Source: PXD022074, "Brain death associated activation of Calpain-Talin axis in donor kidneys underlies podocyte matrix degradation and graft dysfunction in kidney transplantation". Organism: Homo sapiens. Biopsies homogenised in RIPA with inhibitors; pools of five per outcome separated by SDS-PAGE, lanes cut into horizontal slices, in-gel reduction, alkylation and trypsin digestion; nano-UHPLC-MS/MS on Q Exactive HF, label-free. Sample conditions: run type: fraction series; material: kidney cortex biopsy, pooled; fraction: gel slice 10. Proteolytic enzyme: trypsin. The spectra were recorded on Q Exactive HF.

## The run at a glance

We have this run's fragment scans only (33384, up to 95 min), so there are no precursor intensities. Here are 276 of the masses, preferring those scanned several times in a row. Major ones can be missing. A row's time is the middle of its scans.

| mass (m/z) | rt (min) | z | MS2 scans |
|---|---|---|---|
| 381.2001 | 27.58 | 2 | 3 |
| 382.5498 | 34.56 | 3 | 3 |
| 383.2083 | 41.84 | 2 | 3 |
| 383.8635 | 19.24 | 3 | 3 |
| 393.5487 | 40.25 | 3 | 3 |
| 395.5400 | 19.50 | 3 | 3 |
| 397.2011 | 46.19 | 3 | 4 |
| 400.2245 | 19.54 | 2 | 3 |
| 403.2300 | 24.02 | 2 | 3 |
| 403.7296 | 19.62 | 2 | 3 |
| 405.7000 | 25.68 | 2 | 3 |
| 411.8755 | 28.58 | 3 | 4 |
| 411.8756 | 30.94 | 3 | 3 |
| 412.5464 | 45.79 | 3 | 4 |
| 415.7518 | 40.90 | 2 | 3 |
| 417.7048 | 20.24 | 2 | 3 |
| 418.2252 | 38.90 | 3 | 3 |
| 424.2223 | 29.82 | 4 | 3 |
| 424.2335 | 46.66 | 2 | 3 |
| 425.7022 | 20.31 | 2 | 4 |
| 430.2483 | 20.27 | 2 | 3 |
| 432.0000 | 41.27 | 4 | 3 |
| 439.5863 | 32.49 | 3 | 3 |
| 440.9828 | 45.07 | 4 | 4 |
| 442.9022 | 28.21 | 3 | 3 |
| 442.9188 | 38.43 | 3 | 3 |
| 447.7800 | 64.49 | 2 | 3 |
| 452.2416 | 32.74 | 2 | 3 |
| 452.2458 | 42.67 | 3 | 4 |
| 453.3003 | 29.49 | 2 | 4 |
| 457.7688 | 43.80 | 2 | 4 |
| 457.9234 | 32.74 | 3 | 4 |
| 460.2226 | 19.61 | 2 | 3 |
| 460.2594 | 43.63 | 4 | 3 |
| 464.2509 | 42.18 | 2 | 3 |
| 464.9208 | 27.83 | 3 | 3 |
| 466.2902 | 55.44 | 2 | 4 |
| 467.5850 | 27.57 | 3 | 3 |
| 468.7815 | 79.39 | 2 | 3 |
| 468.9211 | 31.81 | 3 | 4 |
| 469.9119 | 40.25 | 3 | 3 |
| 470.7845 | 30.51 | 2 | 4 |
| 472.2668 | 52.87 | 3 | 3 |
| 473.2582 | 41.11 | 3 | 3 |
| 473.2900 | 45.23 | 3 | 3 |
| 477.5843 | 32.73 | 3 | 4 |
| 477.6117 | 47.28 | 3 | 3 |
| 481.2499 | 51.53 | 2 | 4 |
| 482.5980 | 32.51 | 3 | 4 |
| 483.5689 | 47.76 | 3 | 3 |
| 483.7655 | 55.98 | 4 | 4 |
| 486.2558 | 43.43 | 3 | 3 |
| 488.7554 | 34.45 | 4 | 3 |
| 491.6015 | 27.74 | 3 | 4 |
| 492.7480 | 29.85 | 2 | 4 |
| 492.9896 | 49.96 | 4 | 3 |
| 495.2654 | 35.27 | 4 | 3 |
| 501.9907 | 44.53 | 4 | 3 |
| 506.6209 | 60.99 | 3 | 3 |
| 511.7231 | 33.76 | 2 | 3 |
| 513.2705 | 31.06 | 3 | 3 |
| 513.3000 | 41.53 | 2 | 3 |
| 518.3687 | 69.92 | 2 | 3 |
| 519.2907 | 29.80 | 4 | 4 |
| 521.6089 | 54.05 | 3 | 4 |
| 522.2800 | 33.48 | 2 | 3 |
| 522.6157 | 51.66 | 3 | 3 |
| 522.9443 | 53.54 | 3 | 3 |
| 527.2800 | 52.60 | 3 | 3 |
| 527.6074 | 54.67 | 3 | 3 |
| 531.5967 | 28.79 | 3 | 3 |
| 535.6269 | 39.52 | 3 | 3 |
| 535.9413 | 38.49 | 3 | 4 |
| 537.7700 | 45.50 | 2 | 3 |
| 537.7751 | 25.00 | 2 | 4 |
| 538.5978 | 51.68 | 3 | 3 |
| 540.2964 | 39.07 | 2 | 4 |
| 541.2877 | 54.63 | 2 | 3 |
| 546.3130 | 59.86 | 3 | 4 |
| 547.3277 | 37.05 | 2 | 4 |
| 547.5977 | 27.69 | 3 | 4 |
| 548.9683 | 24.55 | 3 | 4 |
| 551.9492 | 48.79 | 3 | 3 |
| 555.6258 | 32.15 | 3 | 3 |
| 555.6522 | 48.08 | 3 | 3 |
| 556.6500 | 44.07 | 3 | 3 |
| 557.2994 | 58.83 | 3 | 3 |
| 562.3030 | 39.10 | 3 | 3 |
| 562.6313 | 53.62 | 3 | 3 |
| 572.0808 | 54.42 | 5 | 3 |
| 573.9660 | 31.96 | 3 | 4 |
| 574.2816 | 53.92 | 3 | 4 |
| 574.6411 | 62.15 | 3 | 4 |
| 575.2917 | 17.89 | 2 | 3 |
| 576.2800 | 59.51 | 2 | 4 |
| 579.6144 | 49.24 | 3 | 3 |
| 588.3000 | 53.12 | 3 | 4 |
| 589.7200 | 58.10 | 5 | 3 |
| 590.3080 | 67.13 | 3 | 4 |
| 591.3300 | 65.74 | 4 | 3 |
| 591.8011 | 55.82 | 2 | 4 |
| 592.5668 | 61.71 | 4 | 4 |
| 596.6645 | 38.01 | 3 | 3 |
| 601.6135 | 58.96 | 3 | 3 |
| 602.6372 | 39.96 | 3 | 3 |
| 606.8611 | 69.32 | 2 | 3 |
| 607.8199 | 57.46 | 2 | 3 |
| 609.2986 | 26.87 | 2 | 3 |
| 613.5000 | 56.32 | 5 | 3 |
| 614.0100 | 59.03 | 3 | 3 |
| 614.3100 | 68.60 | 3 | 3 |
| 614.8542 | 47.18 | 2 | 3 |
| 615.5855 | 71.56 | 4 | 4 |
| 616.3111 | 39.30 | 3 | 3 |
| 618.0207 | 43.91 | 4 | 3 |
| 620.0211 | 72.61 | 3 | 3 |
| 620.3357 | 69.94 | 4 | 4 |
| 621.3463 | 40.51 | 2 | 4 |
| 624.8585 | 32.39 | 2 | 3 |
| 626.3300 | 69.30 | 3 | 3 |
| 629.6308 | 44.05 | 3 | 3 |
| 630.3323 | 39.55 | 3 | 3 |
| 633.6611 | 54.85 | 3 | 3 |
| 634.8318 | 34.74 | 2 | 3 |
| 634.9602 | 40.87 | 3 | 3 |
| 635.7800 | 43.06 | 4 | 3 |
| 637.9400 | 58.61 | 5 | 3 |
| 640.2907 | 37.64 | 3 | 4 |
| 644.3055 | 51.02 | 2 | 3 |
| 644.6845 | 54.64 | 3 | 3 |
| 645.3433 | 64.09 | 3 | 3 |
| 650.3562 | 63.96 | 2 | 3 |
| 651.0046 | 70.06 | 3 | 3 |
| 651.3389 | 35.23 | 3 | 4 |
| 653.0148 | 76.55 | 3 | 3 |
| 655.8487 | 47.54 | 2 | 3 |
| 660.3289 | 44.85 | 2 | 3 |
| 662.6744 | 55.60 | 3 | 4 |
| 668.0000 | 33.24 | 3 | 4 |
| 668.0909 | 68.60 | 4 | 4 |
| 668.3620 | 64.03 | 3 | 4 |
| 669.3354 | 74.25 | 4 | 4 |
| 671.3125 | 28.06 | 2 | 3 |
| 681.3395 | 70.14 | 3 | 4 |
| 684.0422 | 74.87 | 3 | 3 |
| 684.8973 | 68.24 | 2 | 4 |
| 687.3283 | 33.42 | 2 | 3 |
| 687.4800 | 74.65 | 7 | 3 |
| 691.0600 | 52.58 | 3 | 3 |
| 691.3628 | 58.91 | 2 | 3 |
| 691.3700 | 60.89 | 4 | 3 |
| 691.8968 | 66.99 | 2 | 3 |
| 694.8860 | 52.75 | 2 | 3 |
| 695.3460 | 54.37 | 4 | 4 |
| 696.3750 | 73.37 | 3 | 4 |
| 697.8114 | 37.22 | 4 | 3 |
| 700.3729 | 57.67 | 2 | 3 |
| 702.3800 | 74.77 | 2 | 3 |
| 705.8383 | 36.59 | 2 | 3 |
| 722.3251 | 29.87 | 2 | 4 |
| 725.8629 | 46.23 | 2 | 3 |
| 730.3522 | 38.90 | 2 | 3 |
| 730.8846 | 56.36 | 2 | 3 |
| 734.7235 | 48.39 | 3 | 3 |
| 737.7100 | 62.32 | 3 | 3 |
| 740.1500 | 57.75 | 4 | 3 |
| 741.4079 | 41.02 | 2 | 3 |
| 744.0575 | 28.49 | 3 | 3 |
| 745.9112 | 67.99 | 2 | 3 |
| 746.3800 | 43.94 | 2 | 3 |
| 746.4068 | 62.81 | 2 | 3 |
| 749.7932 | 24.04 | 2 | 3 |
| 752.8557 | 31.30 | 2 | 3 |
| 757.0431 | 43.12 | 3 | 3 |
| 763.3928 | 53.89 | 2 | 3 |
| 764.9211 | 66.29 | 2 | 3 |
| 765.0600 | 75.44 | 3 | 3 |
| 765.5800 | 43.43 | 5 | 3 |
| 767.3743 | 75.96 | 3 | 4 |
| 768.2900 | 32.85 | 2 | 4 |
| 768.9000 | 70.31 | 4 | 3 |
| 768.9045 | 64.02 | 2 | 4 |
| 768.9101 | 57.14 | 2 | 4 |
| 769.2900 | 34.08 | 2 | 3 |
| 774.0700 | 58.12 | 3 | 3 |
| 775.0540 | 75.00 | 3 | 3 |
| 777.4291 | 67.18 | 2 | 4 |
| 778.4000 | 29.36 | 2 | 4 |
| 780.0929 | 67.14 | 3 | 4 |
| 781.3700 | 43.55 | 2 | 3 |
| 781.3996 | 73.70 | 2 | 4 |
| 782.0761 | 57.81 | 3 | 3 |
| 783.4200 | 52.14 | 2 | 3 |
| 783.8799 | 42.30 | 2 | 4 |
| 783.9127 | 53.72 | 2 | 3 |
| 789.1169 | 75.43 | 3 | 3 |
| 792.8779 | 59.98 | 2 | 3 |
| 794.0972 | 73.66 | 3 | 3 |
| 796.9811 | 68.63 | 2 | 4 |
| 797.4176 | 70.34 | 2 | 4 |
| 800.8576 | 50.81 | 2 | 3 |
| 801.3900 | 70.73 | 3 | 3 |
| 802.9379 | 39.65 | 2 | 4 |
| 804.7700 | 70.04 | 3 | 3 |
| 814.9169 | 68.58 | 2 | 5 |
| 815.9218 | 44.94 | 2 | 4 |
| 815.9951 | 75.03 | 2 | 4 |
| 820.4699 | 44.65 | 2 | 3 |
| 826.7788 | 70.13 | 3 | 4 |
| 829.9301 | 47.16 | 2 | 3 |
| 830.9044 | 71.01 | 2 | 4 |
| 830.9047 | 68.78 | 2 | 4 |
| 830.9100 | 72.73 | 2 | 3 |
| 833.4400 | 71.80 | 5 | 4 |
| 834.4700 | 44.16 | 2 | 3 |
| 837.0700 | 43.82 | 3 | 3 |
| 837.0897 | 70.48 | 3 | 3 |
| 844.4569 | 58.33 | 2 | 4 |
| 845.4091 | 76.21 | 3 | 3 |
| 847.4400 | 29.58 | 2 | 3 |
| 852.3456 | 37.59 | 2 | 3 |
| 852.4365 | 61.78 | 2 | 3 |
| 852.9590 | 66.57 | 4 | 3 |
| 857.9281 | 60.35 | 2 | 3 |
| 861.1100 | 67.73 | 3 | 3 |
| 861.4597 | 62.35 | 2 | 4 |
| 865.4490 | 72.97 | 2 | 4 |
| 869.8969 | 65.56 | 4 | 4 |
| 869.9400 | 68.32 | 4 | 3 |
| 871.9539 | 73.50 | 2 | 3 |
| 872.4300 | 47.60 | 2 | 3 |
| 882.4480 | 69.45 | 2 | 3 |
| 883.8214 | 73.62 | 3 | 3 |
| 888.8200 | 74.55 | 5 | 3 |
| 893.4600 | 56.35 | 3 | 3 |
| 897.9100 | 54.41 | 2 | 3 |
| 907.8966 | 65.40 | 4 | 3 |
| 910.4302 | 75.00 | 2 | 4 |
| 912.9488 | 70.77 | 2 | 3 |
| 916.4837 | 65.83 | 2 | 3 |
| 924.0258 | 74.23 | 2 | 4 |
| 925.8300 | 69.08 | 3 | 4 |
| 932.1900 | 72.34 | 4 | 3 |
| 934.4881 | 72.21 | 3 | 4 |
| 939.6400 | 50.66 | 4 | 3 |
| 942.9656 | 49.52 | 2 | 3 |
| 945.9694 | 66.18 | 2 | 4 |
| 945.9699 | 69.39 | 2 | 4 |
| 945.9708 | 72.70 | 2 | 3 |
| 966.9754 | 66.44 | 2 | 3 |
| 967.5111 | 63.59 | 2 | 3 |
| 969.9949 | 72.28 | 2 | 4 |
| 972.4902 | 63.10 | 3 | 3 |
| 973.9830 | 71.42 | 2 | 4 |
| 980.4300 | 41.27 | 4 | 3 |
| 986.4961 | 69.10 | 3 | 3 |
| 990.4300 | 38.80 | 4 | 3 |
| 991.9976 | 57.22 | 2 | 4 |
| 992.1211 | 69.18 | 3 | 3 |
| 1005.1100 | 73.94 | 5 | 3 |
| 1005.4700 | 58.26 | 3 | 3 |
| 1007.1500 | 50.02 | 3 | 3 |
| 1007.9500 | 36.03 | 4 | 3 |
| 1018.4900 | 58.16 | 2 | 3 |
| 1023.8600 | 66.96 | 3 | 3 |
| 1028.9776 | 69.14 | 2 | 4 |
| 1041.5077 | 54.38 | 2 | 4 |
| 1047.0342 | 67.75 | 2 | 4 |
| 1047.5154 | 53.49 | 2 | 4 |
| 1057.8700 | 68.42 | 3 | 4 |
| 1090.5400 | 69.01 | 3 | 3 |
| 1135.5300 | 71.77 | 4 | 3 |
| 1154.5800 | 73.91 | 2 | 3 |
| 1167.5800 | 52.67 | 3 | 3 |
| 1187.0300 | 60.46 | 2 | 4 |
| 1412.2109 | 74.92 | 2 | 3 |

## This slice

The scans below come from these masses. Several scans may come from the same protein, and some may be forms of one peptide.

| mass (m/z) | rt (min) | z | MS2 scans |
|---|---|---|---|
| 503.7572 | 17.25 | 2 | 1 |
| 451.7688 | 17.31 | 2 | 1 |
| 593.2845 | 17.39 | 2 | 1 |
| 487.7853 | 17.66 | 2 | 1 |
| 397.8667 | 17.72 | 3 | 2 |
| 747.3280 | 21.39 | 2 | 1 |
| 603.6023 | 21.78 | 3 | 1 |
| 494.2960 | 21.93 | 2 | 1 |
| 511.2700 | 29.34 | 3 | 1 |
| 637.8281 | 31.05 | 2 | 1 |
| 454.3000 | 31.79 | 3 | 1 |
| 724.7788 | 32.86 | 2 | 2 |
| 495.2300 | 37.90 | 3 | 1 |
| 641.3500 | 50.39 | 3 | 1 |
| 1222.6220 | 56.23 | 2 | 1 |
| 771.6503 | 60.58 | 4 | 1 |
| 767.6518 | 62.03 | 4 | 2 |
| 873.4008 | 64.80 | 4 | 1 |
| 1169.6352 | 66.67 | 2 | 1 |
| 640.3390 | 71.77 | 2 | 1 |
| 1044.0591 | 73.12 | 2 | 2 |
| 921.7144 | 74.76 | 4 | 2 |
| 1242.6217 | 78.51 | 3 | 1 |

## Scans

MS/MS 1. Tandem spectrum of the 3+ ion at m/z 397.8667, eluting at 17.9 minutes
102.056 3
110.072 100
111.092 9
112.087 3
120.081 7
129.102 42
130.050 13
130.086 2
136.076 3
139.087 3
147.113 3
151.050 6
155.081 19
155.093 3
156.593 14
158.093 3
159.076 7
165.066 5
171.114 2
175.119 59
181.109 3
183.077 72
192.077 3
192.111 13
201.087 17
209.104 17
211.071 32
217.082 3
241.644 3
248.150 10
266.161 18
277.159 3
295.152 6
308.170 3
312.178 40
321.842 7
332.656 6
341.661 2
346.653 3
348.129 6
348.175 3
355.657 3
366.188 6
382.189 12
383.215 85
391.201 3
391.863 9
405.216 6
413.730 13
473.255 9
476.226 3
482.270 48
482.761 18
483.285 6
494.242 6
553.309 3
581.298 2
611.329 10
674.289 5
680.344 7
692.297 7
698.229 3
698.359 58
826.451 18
Assigned peaks: 175.119 y1 +R; 312.178 y2 +H; 156.593 y2 2+; 383.215 y3 +A; 192.111 y3 2+; 241.644 y4 2+ +V; 611.329 y5 +E; 698.359 y6 +S; 826.451 y7 +K; 413.730 y7 2+; 321.842 y8 3+ +H; 355.657 b6 2+; 158.093 y1-NH3; 295.152 y2-NH3; 366.188 y3-NH3; 680.344 y6-H2O; 405.216 y7-NH3 2+; 473.255 y8-H2O 2+; 211.071 b2-H2O; 348.129 b3-H2O; 476.226 b4-H2O; 692.297 b6-H2O; 346.653 b6-H2O 2+; 130.050 a1; 201.087 a2; 391.863 precursor-H2O 3+; 171.114 VA internal; 181.109 AH-CO internal; 209.104 AH internal; 217.082 SE internal; 266.161 HK internal; 308.170 VAH internal; 102.056 E immonium; 110.072 H immonium; 112.087 R-NH3 immonium
Candidates:
  (ac)-DAHKSEVAHR [0.65]
  something unlisted [0.35]
From: Albumin (ALB, P02768), if the peptide is right

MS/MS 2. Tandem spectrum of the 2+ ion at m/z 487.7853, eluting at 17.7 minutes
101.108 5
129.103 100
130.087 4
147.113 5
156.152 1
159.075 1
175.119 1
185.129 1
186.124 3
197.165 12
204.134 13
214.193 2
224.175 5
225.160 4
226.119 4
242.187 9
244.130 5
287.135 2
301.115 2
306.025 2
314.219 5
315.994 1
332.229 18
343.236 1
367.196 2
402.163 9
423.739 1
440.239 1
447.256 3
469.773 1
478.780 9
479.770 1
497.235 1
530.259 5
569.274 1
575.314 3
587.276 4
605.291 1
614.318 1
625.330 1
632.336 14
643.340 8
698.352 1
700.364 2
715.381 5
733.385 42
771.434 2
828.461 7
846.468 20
Assigned peaks: 147.113 y1 +K; 204.134 y2 +G; 332.229 y3 +K; 447.256 y4 +D; 575.314 y6 +GA; 632.336 y7 +G; 733.385 y8 +T; 367.196 y8 2+; 846.468 y9 +L; 423.739 y9 2+; 242.187 b2 +KL; 343.236 b3 +T; 643.340 b7; 771.434 b8 +K; 828.461 b9 +G; 129.103 y1-H2O; 130.087 y1-NH3; 186.124 y2-H2O; 314.219 y3-H2O; 224.175 b2-H2O; 225.160 b2-NH3; 625.330 b7-H2O; 101.108 a1; 214.193 a2; 478.780 precursor-H2O 2+; 159.075 TG internal; 244.130 DK internal; 287.135 TGGA internal; 301.115 GGAD internal
Candidates:
  KLTGGADKGK [0.99]
From: Nuclear protein localization protein 4 homolog (NPLOC4, Q8TAT6)

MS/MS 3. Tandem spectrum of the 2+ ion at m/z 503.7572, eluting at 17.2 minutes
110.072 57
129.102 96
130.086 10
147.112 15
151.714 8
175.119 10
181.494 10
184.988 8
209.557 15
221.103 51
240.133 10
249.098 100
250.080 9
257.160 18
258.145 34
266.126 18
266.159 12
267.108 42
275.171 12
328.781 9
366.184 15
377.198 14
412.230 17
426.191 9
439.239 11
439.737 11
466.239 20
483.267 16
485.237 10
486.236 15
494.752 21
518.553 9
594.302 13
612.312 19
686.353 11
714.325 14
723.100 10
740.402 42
Assigned peaks: 147.112 y1 +K; 275.171 y2 +Q; 412.230 y3 +H; 483.267 y4 +A; 612.312 y5 +E; 740.402 y6 +K; 439.239 y7 2+ +H; 267.108 b2 +EH; 129.102 y1-H2O; 130.086 y1-NH3; 257.160 y2-H2O; 258.145 y2-NH3; 466.239 y4-NH3; 594.302 y5-H2O; 249.098 b2-H2O; 714.325 b6-H2O; 494.752 precursor-H2O 2+; 266.126 HQ internal; 266.159 HK internal; 110.072 H immonium; 439.737 y7 2+ M+1
Candidates:
  EHKEAHQK [0.99]
From: Translation initiation factor IF-2, mitochondrial (MTIF2, P46199)

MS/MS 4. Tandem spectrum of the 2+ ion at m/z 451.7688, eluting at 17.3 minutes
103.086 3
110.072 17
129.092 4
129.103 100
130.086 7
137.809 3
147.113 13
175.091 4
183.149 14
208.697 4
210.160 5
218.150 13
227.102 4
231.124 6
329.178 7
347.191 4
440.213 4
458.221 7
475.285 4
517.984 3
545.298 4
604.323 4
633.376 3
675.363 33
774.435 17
Assigned peaks: 147.113 y1 +K; 218.150 y2 +A; 347.191 y3 +E; 475.285 y4 +K; 604.323 y5 +E; 675.363 y6 +A; 774.435 y7 +V; 129.103 y1-H2O; 130.086 y1-NH3; 329.178 y3-H2O; 210.160 b2-H2O; 458.221 AEKE internal
Candidates:
  KVAEKEAK [0.99]
From: Lysine--tRNA ligase (KARS1, Q15046)

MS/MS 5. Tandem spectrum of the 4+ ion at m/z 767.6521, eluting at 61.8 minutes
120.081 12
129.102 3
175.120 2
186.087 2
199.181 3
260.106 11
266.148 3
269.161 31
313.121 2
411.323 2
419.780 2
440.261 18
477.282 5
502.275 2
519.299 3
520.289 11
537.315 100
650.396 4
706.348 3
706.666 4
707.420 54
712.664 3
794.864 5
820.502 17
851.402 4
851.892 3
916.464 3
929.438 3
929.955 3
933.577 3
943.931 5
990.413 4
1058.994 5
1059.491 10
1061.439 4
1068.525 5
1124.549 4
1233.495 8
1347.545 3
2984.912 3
Assigned peaks: 175.120 y1 +R; 440.261 y4 +PAP; 537.315 y5 +P; 269.161 y5 2+; 650.396 y6 +I; 707.420 y7 +G; 820.502 y8 +I; 933.577 y9 +L; 260.106 b2 +VC(cam); 990.413 b8; 1061.439 b9 +A; 1233.495 b11 +GD; 1347.545 b12 +N; 794.864 b14 2+ +KL; 851.402 b15 2+ +L; 1124.549 b20 2+; 520.289 y5-NH3; 1058.994 b19-H2O 2+; 1059.491 b19-NH3 2+; 186.087 QG internal; 266.148 PPA internal; 120.081 F immonium
Candidates:
  VC(cam)QGEREMAGDNKLLGQFTLIGIPPAPR [0.99]
From: Stress-70 protein, mitochondrial (HSPA9, P38646)

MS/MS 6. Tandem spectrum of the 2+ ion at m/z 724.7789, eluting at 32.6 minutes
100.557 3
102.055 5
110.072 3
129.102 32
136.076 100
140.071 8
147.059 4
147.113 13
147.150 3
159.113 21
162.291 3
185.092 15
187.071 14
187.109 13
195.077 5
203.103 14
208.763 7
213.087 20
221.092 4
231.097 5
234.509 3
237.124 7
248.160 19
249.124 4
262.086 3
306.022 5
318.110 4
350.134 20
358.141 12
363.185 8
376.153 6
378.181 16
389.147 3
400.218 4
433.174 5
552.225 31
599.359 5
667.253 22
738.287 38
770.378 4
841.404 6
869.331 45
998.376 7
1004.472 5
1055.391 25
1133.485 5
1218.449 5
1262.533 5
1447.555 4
Assigned peaks: 147.113 y1 +K; 378.181 y3 +C(cam)A; 552.225 y4 +C(pam); 667.253 y5 +D; 738.287 y6 +A; 869.331 y7 +M; 998.376 y8 +E; 1055.391 y9 +G; 1218.449 y10 +Y; 231.097 b2 +ET; 129.102 y1-H2O; 213.087 b2-H2O; 376.153 b3-H2O; 433.174 b4-H2O; 102.055 a1; 203.103 a2; 187.071 GE internal; 221.092 YG internal; 318.110 GEM internal; 350.134 YGE internal; 389.147 GEMA internal; 136.076 Y immonium
Candidates:
  ETYGEMADC(pam)C(cam)AK [0.90]
From: Albumin (ALB, P02768)

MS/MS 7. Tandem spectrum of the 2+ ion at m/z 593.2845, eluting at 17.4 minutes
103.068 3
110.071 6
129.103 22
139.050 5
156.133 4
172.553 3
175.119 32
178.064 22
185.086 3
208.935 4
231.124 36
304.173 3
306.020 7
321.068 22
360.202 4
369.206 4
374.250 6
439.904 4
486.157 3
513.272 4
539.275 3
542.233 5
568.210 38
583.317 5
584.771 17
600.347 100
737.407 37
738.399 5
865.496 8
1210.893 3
Assigned peaks: 175.119 y1 +R; 374.250 y3 +AK; 600.347 y5 +PE; 737.407 y6 +H; 369.206 y6 2+; 865.496 y7 +K; 513.272 y8 2+ +C(cam); 321.068 b2 +C(cam)C(cam); 583.317 y5-NH3; 360.202 y6-H2O 2+; 568.210 b4-H2O; 584.771 precursor-NH3 2+; 110.071 H immonium
Candidates:
  C(cam)C(cam)KHPEAKR [0.99]
From: Albumin (ALB, P02768)

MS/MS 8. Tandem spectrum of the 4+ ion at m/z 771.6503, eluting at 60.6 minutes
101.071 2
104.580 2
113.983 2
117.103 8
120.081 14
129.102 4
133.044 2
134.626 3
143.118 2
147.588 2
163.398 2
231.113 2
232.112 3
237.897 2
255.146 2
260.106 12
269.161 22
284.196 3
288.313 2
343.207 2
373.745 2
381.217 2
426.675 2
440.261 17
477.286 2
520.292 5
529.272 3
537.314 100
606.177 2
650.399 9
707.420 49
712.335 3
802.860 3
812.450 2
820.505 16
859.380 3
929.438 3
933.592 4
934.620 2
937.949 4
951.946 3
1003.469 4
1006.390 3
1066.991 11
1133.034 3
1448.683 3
Against scan 5, the neutral mass is about 15.99 Da heavier. Recurring here: that scan's b2, y4, y5, y5 2+, y6, y7, y8 and y9. Moved by the same mass, divided by the ion's charge: scan 5's b14 2+ to 802.860.
Assigned peaks: 343.207 y3 +APR; 440.261 y4 +P; 537.314 y5 +P; 269.161 y5 2+; 650.399 y6 +I; 707.420 y7 +G; 820.505 y8 +I; 933.592 y9 +L; 260.106 b2 +VC(cam); 859.380 b7; 802.860 b14 2+; 951.946 b17 2+ +LGQ; 255.146 y2-NH3; 520.292 y5-NH3; 1066.991 b19-H2O 2+; 232.112 a2; 284.196 LLG internal; 101.071 Q immonium; 120.081 F immonium; 133.044 C(cam) immonium
Candidates:
  VC(cam)QGEREM(ox)AGDNKLLGQFTLIGIPPAPR [0.90]
From: Stress-70 protein, mitochondrial (HSPA9, P38646)

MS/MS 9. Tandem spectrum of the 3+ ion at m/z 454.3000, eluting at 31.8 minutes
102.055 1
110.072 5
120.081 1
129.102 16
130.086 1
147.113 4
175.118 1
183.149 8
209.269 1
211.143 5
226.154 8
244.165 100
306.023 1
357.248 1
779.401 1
Assigned peaks: 147.113 y1 +K; 244.165 y2 +P; 226.154 b2 +KP; 129.102 y1-H2O; 130.086 y1-NH3
Candidates:
  KPAKPQPKLKPK picked at isotope +1 [0.75]
  something unlisted [0.25]
From: YTH domain-containing family protein 3 (YTHDF3, Q7Z739), if the peptide is right

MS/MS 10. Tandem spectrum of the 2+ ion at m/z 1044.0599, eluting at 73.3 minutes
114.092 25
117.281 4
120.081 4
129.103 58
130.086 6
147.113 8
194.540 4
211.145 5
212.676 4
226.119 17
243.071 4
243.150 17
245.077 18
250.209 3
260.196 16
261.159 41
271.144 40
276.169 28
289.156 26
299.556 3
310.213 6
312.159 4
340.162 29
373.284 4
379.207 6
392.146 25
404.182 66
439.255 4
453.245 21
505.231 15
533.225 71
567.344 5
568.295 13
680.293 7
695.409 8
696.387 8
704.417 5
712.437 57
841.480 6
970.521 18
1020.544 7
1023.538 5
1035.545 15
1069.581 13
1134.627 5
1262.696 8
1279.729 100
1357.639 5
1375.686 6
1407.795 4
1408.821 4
Assigned peaks: 147.113 y1 +K; 260.196 y2 +I; 373.284 y3 +L; 712.437 y6 +PQN; 841.480 y7 +E; 970.521 y8 +E; 1069.581 y9 +V; 1279.729 y11 +PL; 704.417 y12 2+ +K; 289.156 b2 +(ac)-VF; 404.182 b3 +D; 533.225 b4 +E; 680.293 b5 +F; 1375.686 b11; 129.103 y1-H2O; 130.086 y1-NH3; 695.409 y6-NH3; 1262.696 y11-NH3; 271.144 b2-H2O; 114.092 a1; 261.159 a2; 505.231 a4; 1035.545 precursor-NH3 2+; 211.145 PL internal; 226.119 PQ internal; 245.077 DE internal; 276.169 FK internal; 310.213 PLV internal; 340.162 PQN internal; 392.146 FDE internal; 439.255 PLVE internal; 453.245 PQNL internal; 568.295 PLVEE internal; 120.081 F immonium
Candidates:
  (ac)-VFDEFKPLVEEPQNLIK [0.90]
From: Albumin (ALB, P02768)

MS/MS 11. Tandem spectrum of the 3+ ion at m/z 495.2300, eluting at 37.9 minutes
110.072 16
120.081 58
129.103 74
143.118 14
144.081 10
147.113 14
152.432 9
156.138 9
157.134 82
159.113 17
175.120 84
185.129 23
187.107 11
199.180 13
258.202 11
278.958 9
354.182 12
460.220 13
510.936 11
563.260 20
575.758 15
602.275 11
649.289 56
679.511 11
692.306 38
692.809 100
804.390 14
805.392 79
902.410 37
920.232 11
Assigned peaks: 175.120 y1 +R; 354.182 y5 2+; 460.220 y7 2+ +PD; 575.758 y9 2+ +C(cam)A; 649.289 y10 2+ +F; 692.809 y11 2+ +S; 187.107 b2 +VS; 804.390 y6-H2O; 902.410 y7-NH3; 159.113 a2; 120.081 F immonium
Candidates:
  VSFC(cam)APDRNFDR [0.99]
From: Protein numb homolog (NUMB, P49757)

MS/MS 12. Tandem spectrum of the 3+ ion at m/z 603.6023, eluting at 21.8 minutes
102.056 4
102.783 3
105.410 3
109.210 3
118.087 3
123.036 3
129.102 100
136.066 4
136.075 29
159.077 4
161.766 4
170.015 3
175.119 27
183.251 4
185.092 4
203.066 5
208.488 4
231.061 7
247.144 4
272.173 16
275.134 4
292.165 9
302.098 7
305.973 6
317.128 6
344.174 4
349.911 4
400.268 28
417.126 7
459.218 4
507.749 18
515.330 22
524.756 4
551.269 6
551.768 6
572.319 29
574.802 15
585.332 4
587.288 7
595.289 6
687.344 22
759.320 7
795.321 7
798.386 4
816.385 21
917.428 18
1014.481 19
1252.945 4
Assigned peaks: 175.119 y1 +R; 272.173 y2 +P; 400.268 y3 +K; 572.319 y5 +GD; 687.344 y6 +D; 344.174 y6 2+; 816.385 y7 +E; 917.428 y8 +T; 459.218 y8 2+; 1014.481 y9 +P; 507.749 y9 2+; 551.269 y10 2+ +S; 759.320 y14 2+; 292.165 b2 +YK; 795.321 b7; 798.386 y7-H2O; 275.134 b2-NH3; 185.092 SP internal; 203.066 DS internal; 231.061 DD internal; 302.098 DDA internal; 417.126 DDAD internal; 102.056 E immonium; 136.075 Y immonium; 551.768 y10 2+ M+1
Candidates:
  YKDDADSPTEDGDKPR [0.98]
From: E3 ubiquitin-protein ligase MGRN1 (MGRN1, O60291)

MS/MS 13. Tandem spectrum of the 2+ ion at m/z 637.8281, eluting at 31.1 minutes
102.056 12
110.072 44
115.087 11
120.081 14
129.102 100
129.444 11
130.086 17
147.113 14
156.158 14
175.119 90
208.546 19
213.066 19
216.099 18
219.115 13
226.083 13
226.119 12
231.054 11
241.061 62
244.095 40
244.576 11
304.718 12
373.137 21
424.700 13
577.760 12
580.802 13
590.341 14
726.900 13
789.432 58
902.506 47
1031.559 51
Assigned peaks: 175.119 y1 +R; 590.341 y4 +TWK; 789.432 y6 +AQ; 902.506 y7 +L; 1031.559 y8 +E; 580.802 y9 2+ +E; 244.095 b2 +NE; 373.137 b3 +E; 226.083 b2-H2O; 216.099 a2; 102.056 E immonium
Candidates:
  NEELAQTWKR [0.99]
From: Nuclear protein localization protein 4 homolog (NPLOC4, Q8TAT6)

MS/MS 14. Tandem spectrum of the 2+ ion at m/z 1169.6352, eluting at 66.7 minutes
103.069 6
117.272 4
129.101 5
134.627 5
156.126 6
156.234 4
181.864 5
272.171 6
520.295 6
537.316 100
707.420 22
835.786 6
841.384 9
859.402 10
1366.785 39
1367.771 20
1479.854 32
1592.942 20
Assigned peaks: 272.171 y2 +PR; 537.316 y5 +PPA; 707.420 y7 +GI; 1366.785 y13; 1479.854 y14 +L; 1592.942 y15 +L; 859.402 b8; 520.295 y5-NH3; 841.384 b8-H2O
Candidates:
  EMAGDNKLLGQFTLIGIPPAPR [0.90]
From: Stress-70 protein, mitochondrial (HSPA9, P38646)

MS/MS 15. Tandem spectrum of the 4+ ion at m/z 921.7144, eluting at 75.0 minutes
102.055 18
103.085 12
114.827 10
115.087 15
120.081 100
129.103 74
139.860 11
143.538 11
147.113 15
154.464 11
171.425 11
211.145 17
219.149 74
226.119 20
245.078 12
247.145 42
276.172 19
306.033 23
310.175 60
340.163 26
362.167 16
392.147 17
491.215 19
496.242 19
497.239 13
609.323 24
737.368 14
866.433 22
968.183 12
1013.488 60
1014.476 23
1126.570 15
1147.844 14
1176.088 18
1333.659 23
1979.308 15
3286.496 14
Assigned peaks: 147.113 y1 +K; 310.175 y2 +Y; 496.242 y4 +GE; 609.323 y5 +L; 737.368 y6 +Q; 866.433 y7 +E; 1013.488 y8 +F; 1126.570 y9 +L; 1176.088 y19 2+; 247.145 b2 +VF; 362.167 b3 +D; 491.215 b4 +E; 1333.659 b11; 129.103 y1-H2O; 219.149 a2; 211.145 PL internal; 226.119 PQ internal; 245.078 DE internal; 276.172 FK internal; 340.163 PQN internal; 392.147 FDE internal; 102.055 E immonium; 120.081 F immonium
Candidates:
  VFDEFKPLVEEPQNLIKQNC(cam)ELFEQLGEYK [0.90]
From: Albumin (ALB, P02768)

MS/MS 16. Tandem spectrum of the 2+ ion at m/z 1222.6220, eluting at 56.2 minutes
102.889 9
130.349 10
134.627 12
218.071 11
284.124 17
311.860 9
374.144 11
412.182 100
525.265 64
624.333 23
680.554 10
Assigned peaks: 284.124 b2 +(+26)-EQ; 412.182 b3 +Q; 525.265 b4 +I; 624.333 b5 +V
Candidates:
  (+26)-EQQIVIQSSGGLSKDDIENMVK [0.40]
  something unlisted [0.60]
From: Stress-70 protein, mitochondrial (HSPA9, P38646), if the peptide is right

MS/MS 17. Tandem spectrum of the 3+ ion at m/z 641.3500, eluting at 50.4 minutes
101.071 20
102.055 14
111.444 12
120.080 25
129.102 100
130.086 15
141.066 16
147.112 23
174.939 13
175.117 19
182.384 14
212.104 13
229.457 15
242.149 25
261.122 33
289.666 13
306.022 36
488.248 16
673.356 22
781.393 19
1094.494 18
Assigned peaks: -
Candidates: no peptide assigned

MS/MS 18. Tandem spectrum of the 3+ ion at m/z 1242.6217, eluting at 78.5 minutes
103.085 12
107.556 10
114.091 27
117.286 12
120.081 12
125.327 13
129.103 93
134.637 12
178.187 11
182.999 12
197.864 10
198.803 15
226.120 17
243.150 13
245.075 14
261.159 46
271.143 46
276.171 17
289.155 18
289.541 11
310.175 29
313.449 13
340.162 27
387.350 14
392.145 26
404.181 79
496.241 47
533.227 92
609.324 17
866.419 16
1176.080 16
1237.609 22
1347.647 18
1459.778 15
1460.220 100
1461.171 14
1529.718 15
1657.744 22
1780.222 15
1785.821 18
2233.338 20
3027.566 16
Assigned peaks: 310.175 y2 +YK; 496.241 y4 +GE; 609.324 y5 +L; 866.419 y7 +EQ; 1529.718 y12; 1657.744 y13 +Q; 1785.821 y14 +K; 1176.080 y19 2+; 289.155 b2 +(ac)-VF; 404.181 b3 +D; 533.227 b4 +E; 129.103 y1-H2O; 1237.609 y10-H2O; 271.143 b2-H2O; 114.091 a1; 261.159 a2; 226.120 PQ internal; 245.075 DE internal; 276.171 FK internal; 340.162 PQN internal; 392.145 FDE internal; 120.081 F immonium
Candidates:
  (ac)-VFDEFKPLVEEPQNLIKQNC(cam)ELFEQLGEYK [0.40]
  something unlisted [0.60]
From: Albumin (ALB, P02768), if the peptide is right

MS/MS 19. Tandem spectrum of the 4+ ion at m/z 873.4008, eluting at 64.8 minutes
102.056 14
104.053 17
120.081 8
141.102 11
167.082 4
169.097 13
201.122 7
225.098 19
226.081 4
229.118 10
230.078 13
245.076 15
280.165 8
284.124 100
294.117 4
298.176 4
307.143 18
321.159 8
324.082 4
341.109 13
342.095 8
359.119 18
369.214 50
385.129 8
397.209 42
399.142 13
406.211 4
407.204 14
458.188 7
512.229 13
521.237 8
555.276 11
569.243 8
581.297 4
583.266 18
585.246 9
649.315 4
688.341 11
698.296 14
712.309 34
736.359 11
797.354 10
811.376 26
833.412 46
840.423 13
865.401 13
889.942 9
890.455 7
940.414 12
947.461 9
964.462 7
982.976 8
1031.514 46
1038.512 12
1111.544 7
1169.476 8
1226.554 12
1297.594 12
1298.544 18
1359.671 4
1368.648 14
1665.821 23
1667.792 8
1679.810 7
Assigned peaks: 307.143 y2 +C(cam)K; 406.211 y3 +V; 521.237 y4 +D; 736.359 y6 +SK; 865.401 y7 +E; 964.462 y8 +V; 1111.544 y9 +F; 1226.554 y10 +D; 1297.594 y11 +A; 649.315 y11 2+; 1368.648 y12 +A; 1665.821 y15 +PSL; 833.412 y15 2+; 889.942 y16 2+ +L; 947.461 y17 2+ +D; 982.976 y18 2+ +A; 1031.514 y19 2+ +P; 225.098 b2 +SH; 399.142 b3 +C(pam); 512.229 b4 +I; 583.266 b5 +A; 712.309 b6 +E; 811.376 b7 +V; 940.414 b8 +E; 1169.476 b10 +ND; 585.246 b10 2+; 1298.544 b11 +E; 141.102 PA-CO internal; 169.097 PA internal; 201.122 SL internal; 229.118 EV internal; 230.078 ND internal; 245.076 DE internal; 280.165 LPS-H2O internal; 284.124 PAD internal; 298.176 LPS internal; 341.109 END-H2O internal; 359.119 END internal; 369.214 PSLA internal; 397.209 PADL internal; 458.188 VEND internal; 555.276 PSLAAD internal; 102.056 E immonium; 104.053 M immonium; 120.081 F immonium
Candidates:
  SHC(pam)IAEVENDEMPADLPSLAADFVESKDVC(cam)K [0.90]
From: Albumin (ALB, P02768)

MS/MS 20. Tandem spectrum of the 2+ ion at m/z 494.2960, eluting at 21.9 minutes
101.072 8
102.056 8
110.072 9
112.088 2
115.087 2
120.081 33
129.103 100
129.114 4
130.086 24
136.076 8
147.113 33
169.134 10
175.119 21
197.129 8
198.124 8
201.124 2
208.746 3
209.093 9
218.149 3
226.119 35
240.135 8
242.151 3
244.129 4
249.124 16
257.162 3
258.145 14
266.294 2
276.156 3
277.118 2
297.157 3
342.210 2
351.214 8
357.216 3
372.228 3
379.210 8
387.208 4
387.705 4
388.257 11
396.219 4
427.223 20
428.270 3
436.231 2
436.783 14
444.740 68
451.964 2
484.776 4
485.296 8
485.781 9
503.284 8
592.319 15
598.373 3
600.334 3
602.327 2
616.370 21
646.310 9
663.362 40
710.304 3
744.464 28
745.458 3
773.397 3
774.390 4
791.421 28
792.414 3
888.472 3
Assigned peaks: 147.113 y1 +K; 388.257 y3 +LQ; 503.284 y4 +D; 616.370 y5 +I; 744.464 y6 +K; 436.783 y7 2+ +K; 244.129 b2 +DK; 372.228 b3 +K; 600.334 b5 +ID; 357.216 b6 2+ +L; 129.103 y1-H2O; 130.086 y1-NH3; 257.162 y2-H2O; 258.145 y2-NH3; 428.270 y7-NH3 2+; 226.119 b2-H2O; 485.296 precursor-H2O 2+; 485.781 precursor-NH3 2+; 101.072 Q immonium
Candidates:
  DKKIDLQK [0.99]
From: Mitochondrial Rho GTPase 1 (RHOT1, Q8IXI2)

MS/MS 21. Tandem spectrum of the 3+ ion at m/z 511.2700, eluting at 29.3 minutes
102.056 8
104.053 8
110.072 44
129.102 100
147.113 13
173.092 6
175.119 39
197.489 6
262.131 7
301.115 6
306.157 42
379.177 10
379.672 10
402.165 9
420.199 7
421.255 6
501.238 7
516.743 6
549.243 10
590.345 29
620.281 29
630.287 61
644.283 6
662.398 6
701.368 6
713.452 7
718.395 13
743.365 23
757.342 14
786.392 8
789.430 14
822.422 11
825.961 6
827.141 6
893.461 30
Against scan 13, the neutral mass is about 257.15 Da heavier. Recurring here: that scan's y1, y4 and y6. Shifted by that mass: scan 13's b2 to 501.238 (b4 here), b3 to 630.287 (b5 here).
Assigned peaks: 175.119 y1 +R; 590.345 y4 +TWK; 718.395 y5 +Q; 789.430 y6 +A; 501.238 b4; 630.287 b5 +E; 743.365 b6 +L; 701.368 y5-NH3; 102.056 E immonium
Candidates:
  TRNEELAQTWKR [0.99]
From: Nuclear protein localization protein 4 homolog (NPLOC4, Q8TAT6)
Likely co-fragmented peptide: KAC(cam)QIFVR, 2+, precursor 511.28. Ions: 421.255 y3; 662.398 y5; 822.422 y6; 893.461 y7

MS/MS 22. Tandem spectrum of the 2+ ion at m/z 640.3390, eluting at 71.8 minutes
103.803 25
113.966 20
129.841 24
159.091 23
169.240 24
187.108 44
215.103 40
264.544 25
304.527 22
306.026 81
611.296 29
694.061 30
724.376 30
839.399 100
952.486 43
Assigned peaks: 611.296 y4; 724.376 y5 +L; 839.399 y6 +D; 952.486 y7 +I; 215.103 b2 +DV; 187.108 a2
Candidates:
  DVIIDLLC(cam)YR [0.99]
From: 2-oxoadipate dehydrogenase complex component E1 (DHTKD1, Q96HY7)

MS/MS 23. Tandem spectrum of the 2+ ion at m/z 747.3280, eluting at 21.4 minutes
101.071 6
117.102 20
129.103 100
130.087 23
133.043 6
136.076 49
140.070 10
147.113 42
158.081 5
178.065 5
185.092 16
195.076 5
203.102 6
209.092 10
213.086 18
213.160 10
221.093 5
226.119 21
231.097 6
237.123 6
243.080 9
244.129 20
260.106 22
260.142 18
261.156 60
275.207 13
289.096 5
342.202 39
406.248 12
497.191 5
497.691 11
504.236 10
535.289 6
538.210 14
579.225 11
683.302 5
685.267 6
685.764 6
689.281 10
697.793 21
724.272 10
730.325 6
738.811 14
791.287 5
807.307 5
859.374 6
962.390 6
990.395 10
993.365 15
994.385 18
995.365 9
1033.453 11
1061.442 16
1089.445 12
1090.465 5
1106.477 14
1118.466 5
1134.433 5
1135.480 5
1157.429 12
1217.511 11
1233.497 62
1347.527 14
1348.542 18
Relative to scan 5, this peptide measures about 1573.94 Da lighter. The peaks in common include scan 5's b2, b8, b9, b11 and b12.
Assigned peaks: 147.113 y1 +K; 261.156 y2 +N; 504.236 y5 +AGD; 1106.477 y10; 697.793 y12 2+ +C(cam)Q; 260.106 b2 +VC(cam); 730.325 b6; 859.374 b7 +E; 990.395 b8 +M; 1061.442 b9 +A; 1118.466 b10 +G; 1233.497 b11 +D; 1347.527 b12 +N; 129.103 y1-H2O; 130.087 y1-NH3; 244.129 y2-NH3; 1089.445 y10-NH3; 1217.511 y11-NH3; 689.281 y12-NH3 2+; 1033.453 a9; 1090.465 a10; 738.811 precursor-NH3 2+; 101.071 Q immonium; 133.043 C(cam) immonium; 1348.542 b12 M+1
Candidates:
  VC(cam)QGEREMAGDNK [0.99]
From: Stress-70 protein, mitochondrial (HSPA9, P38646)

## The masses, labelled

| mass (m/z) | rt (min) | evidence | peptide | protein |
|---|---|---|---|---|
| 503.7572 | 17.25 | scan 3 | EHKEAHQK | MTIF2 |
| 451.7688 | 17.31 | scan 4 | KVAEKEAK | KARS1 |
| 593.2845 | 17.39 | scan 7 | C(cam)C(cam)KHPEAKR | ALB |
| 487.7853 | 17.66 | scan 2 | KLTGGADKGK | NPLOC4 |
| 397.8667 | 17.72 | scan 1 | (ac)-DAHKSEVAHR (uncertain) | ALB, if the peptide is right |
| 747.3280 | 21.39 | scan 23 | VC(cam)QGEREMAGDNK | HSPA9 |
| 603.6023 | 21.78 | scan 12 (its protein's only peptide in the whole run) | YKDDADSPTEDGDKPR | MGRN1 (rests on one peptide) |
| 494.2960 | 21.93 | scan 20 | DKKIDLQK | RHOT1 |
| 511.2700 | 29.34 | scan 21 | TRNEELAQTWKR | NPLOC4 |
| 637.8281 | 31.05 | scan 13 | NEELAQTWKR | NPLOC4 |
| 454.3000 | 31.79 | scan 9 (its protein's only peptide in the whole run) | KPAKPQPKLKPK picked at isotope +1 (uncertain) | YTHDF3, if the peptide is right (rests on one peptide) |
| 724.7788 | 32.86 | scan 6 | ETYGEMADC(pam)C(cam)AK | ALB |
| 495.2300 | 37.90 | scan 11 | VSFC(cam)APDRNFDR | NUMB |
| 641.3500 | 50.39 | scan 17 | unassigned | - |
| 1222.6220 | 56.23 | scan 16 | (+26)-EQQIVIQSSGGLSKDDIENMVK (only a guess) | HSPA9, if the peptide is right |
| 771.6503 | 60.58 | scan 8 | VC(cam)QGEREM(ox)AGDNKLLGQFTLIGIPPAPR | HSPA9 |
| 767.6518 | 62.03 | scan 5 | VC(cam)QGEREMAGDNKLLGQFTLIGIPPAPR | HSPA9 |
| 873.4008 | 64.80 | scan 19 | SHC(pam)IAEVENDEMPADLPSLAADFVESKDVC(cam)K | ALB |
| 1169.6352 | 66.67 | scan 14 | EMAGDNKLLGQFTLIGIPPAPR | HSPA9 |
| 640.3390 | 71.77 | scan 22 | DVIIDLLC(cam)YR | DHTKD1 |
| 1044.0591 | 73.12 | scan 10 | (ac)-VFDEFKPLVEEPQNLIK | ALB |
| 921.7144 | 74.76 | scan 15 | VFDEFKPLVEEPQNLIKQNC(cam)ELFEQLGEYK | ALB |
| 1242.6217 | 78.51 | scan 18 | (ac)-VFDEFKPLVEEPQNLIKQNC(cam)ELFEQLGEYK (only a guess) | ALB, if the peptide is right |

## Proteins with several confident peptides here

- Scans 2, 13 and 21: 3 peptides of Nuclear protein localization protein 4 homolog (NPLOC4, Q8TAT6). These scans cover residues 170-179 and 534-545 of its 608 residues.
- Scans 5, 8, 14 and 23: 3 peptides of Stress-70 protein, mitochondrial (HSPA9, P38646). These scans cover residues 486-513 of its 679 residues. Scan 16 may belong here too.
- Scans 6, 7, 10, 15 and 19: 5 peptides of Albumin (ALB, P02768). These scans cover residues 106-117, 311-341, 397-426 and 461-469 of its 609 residues. Scans 1 and 18 may belong here too.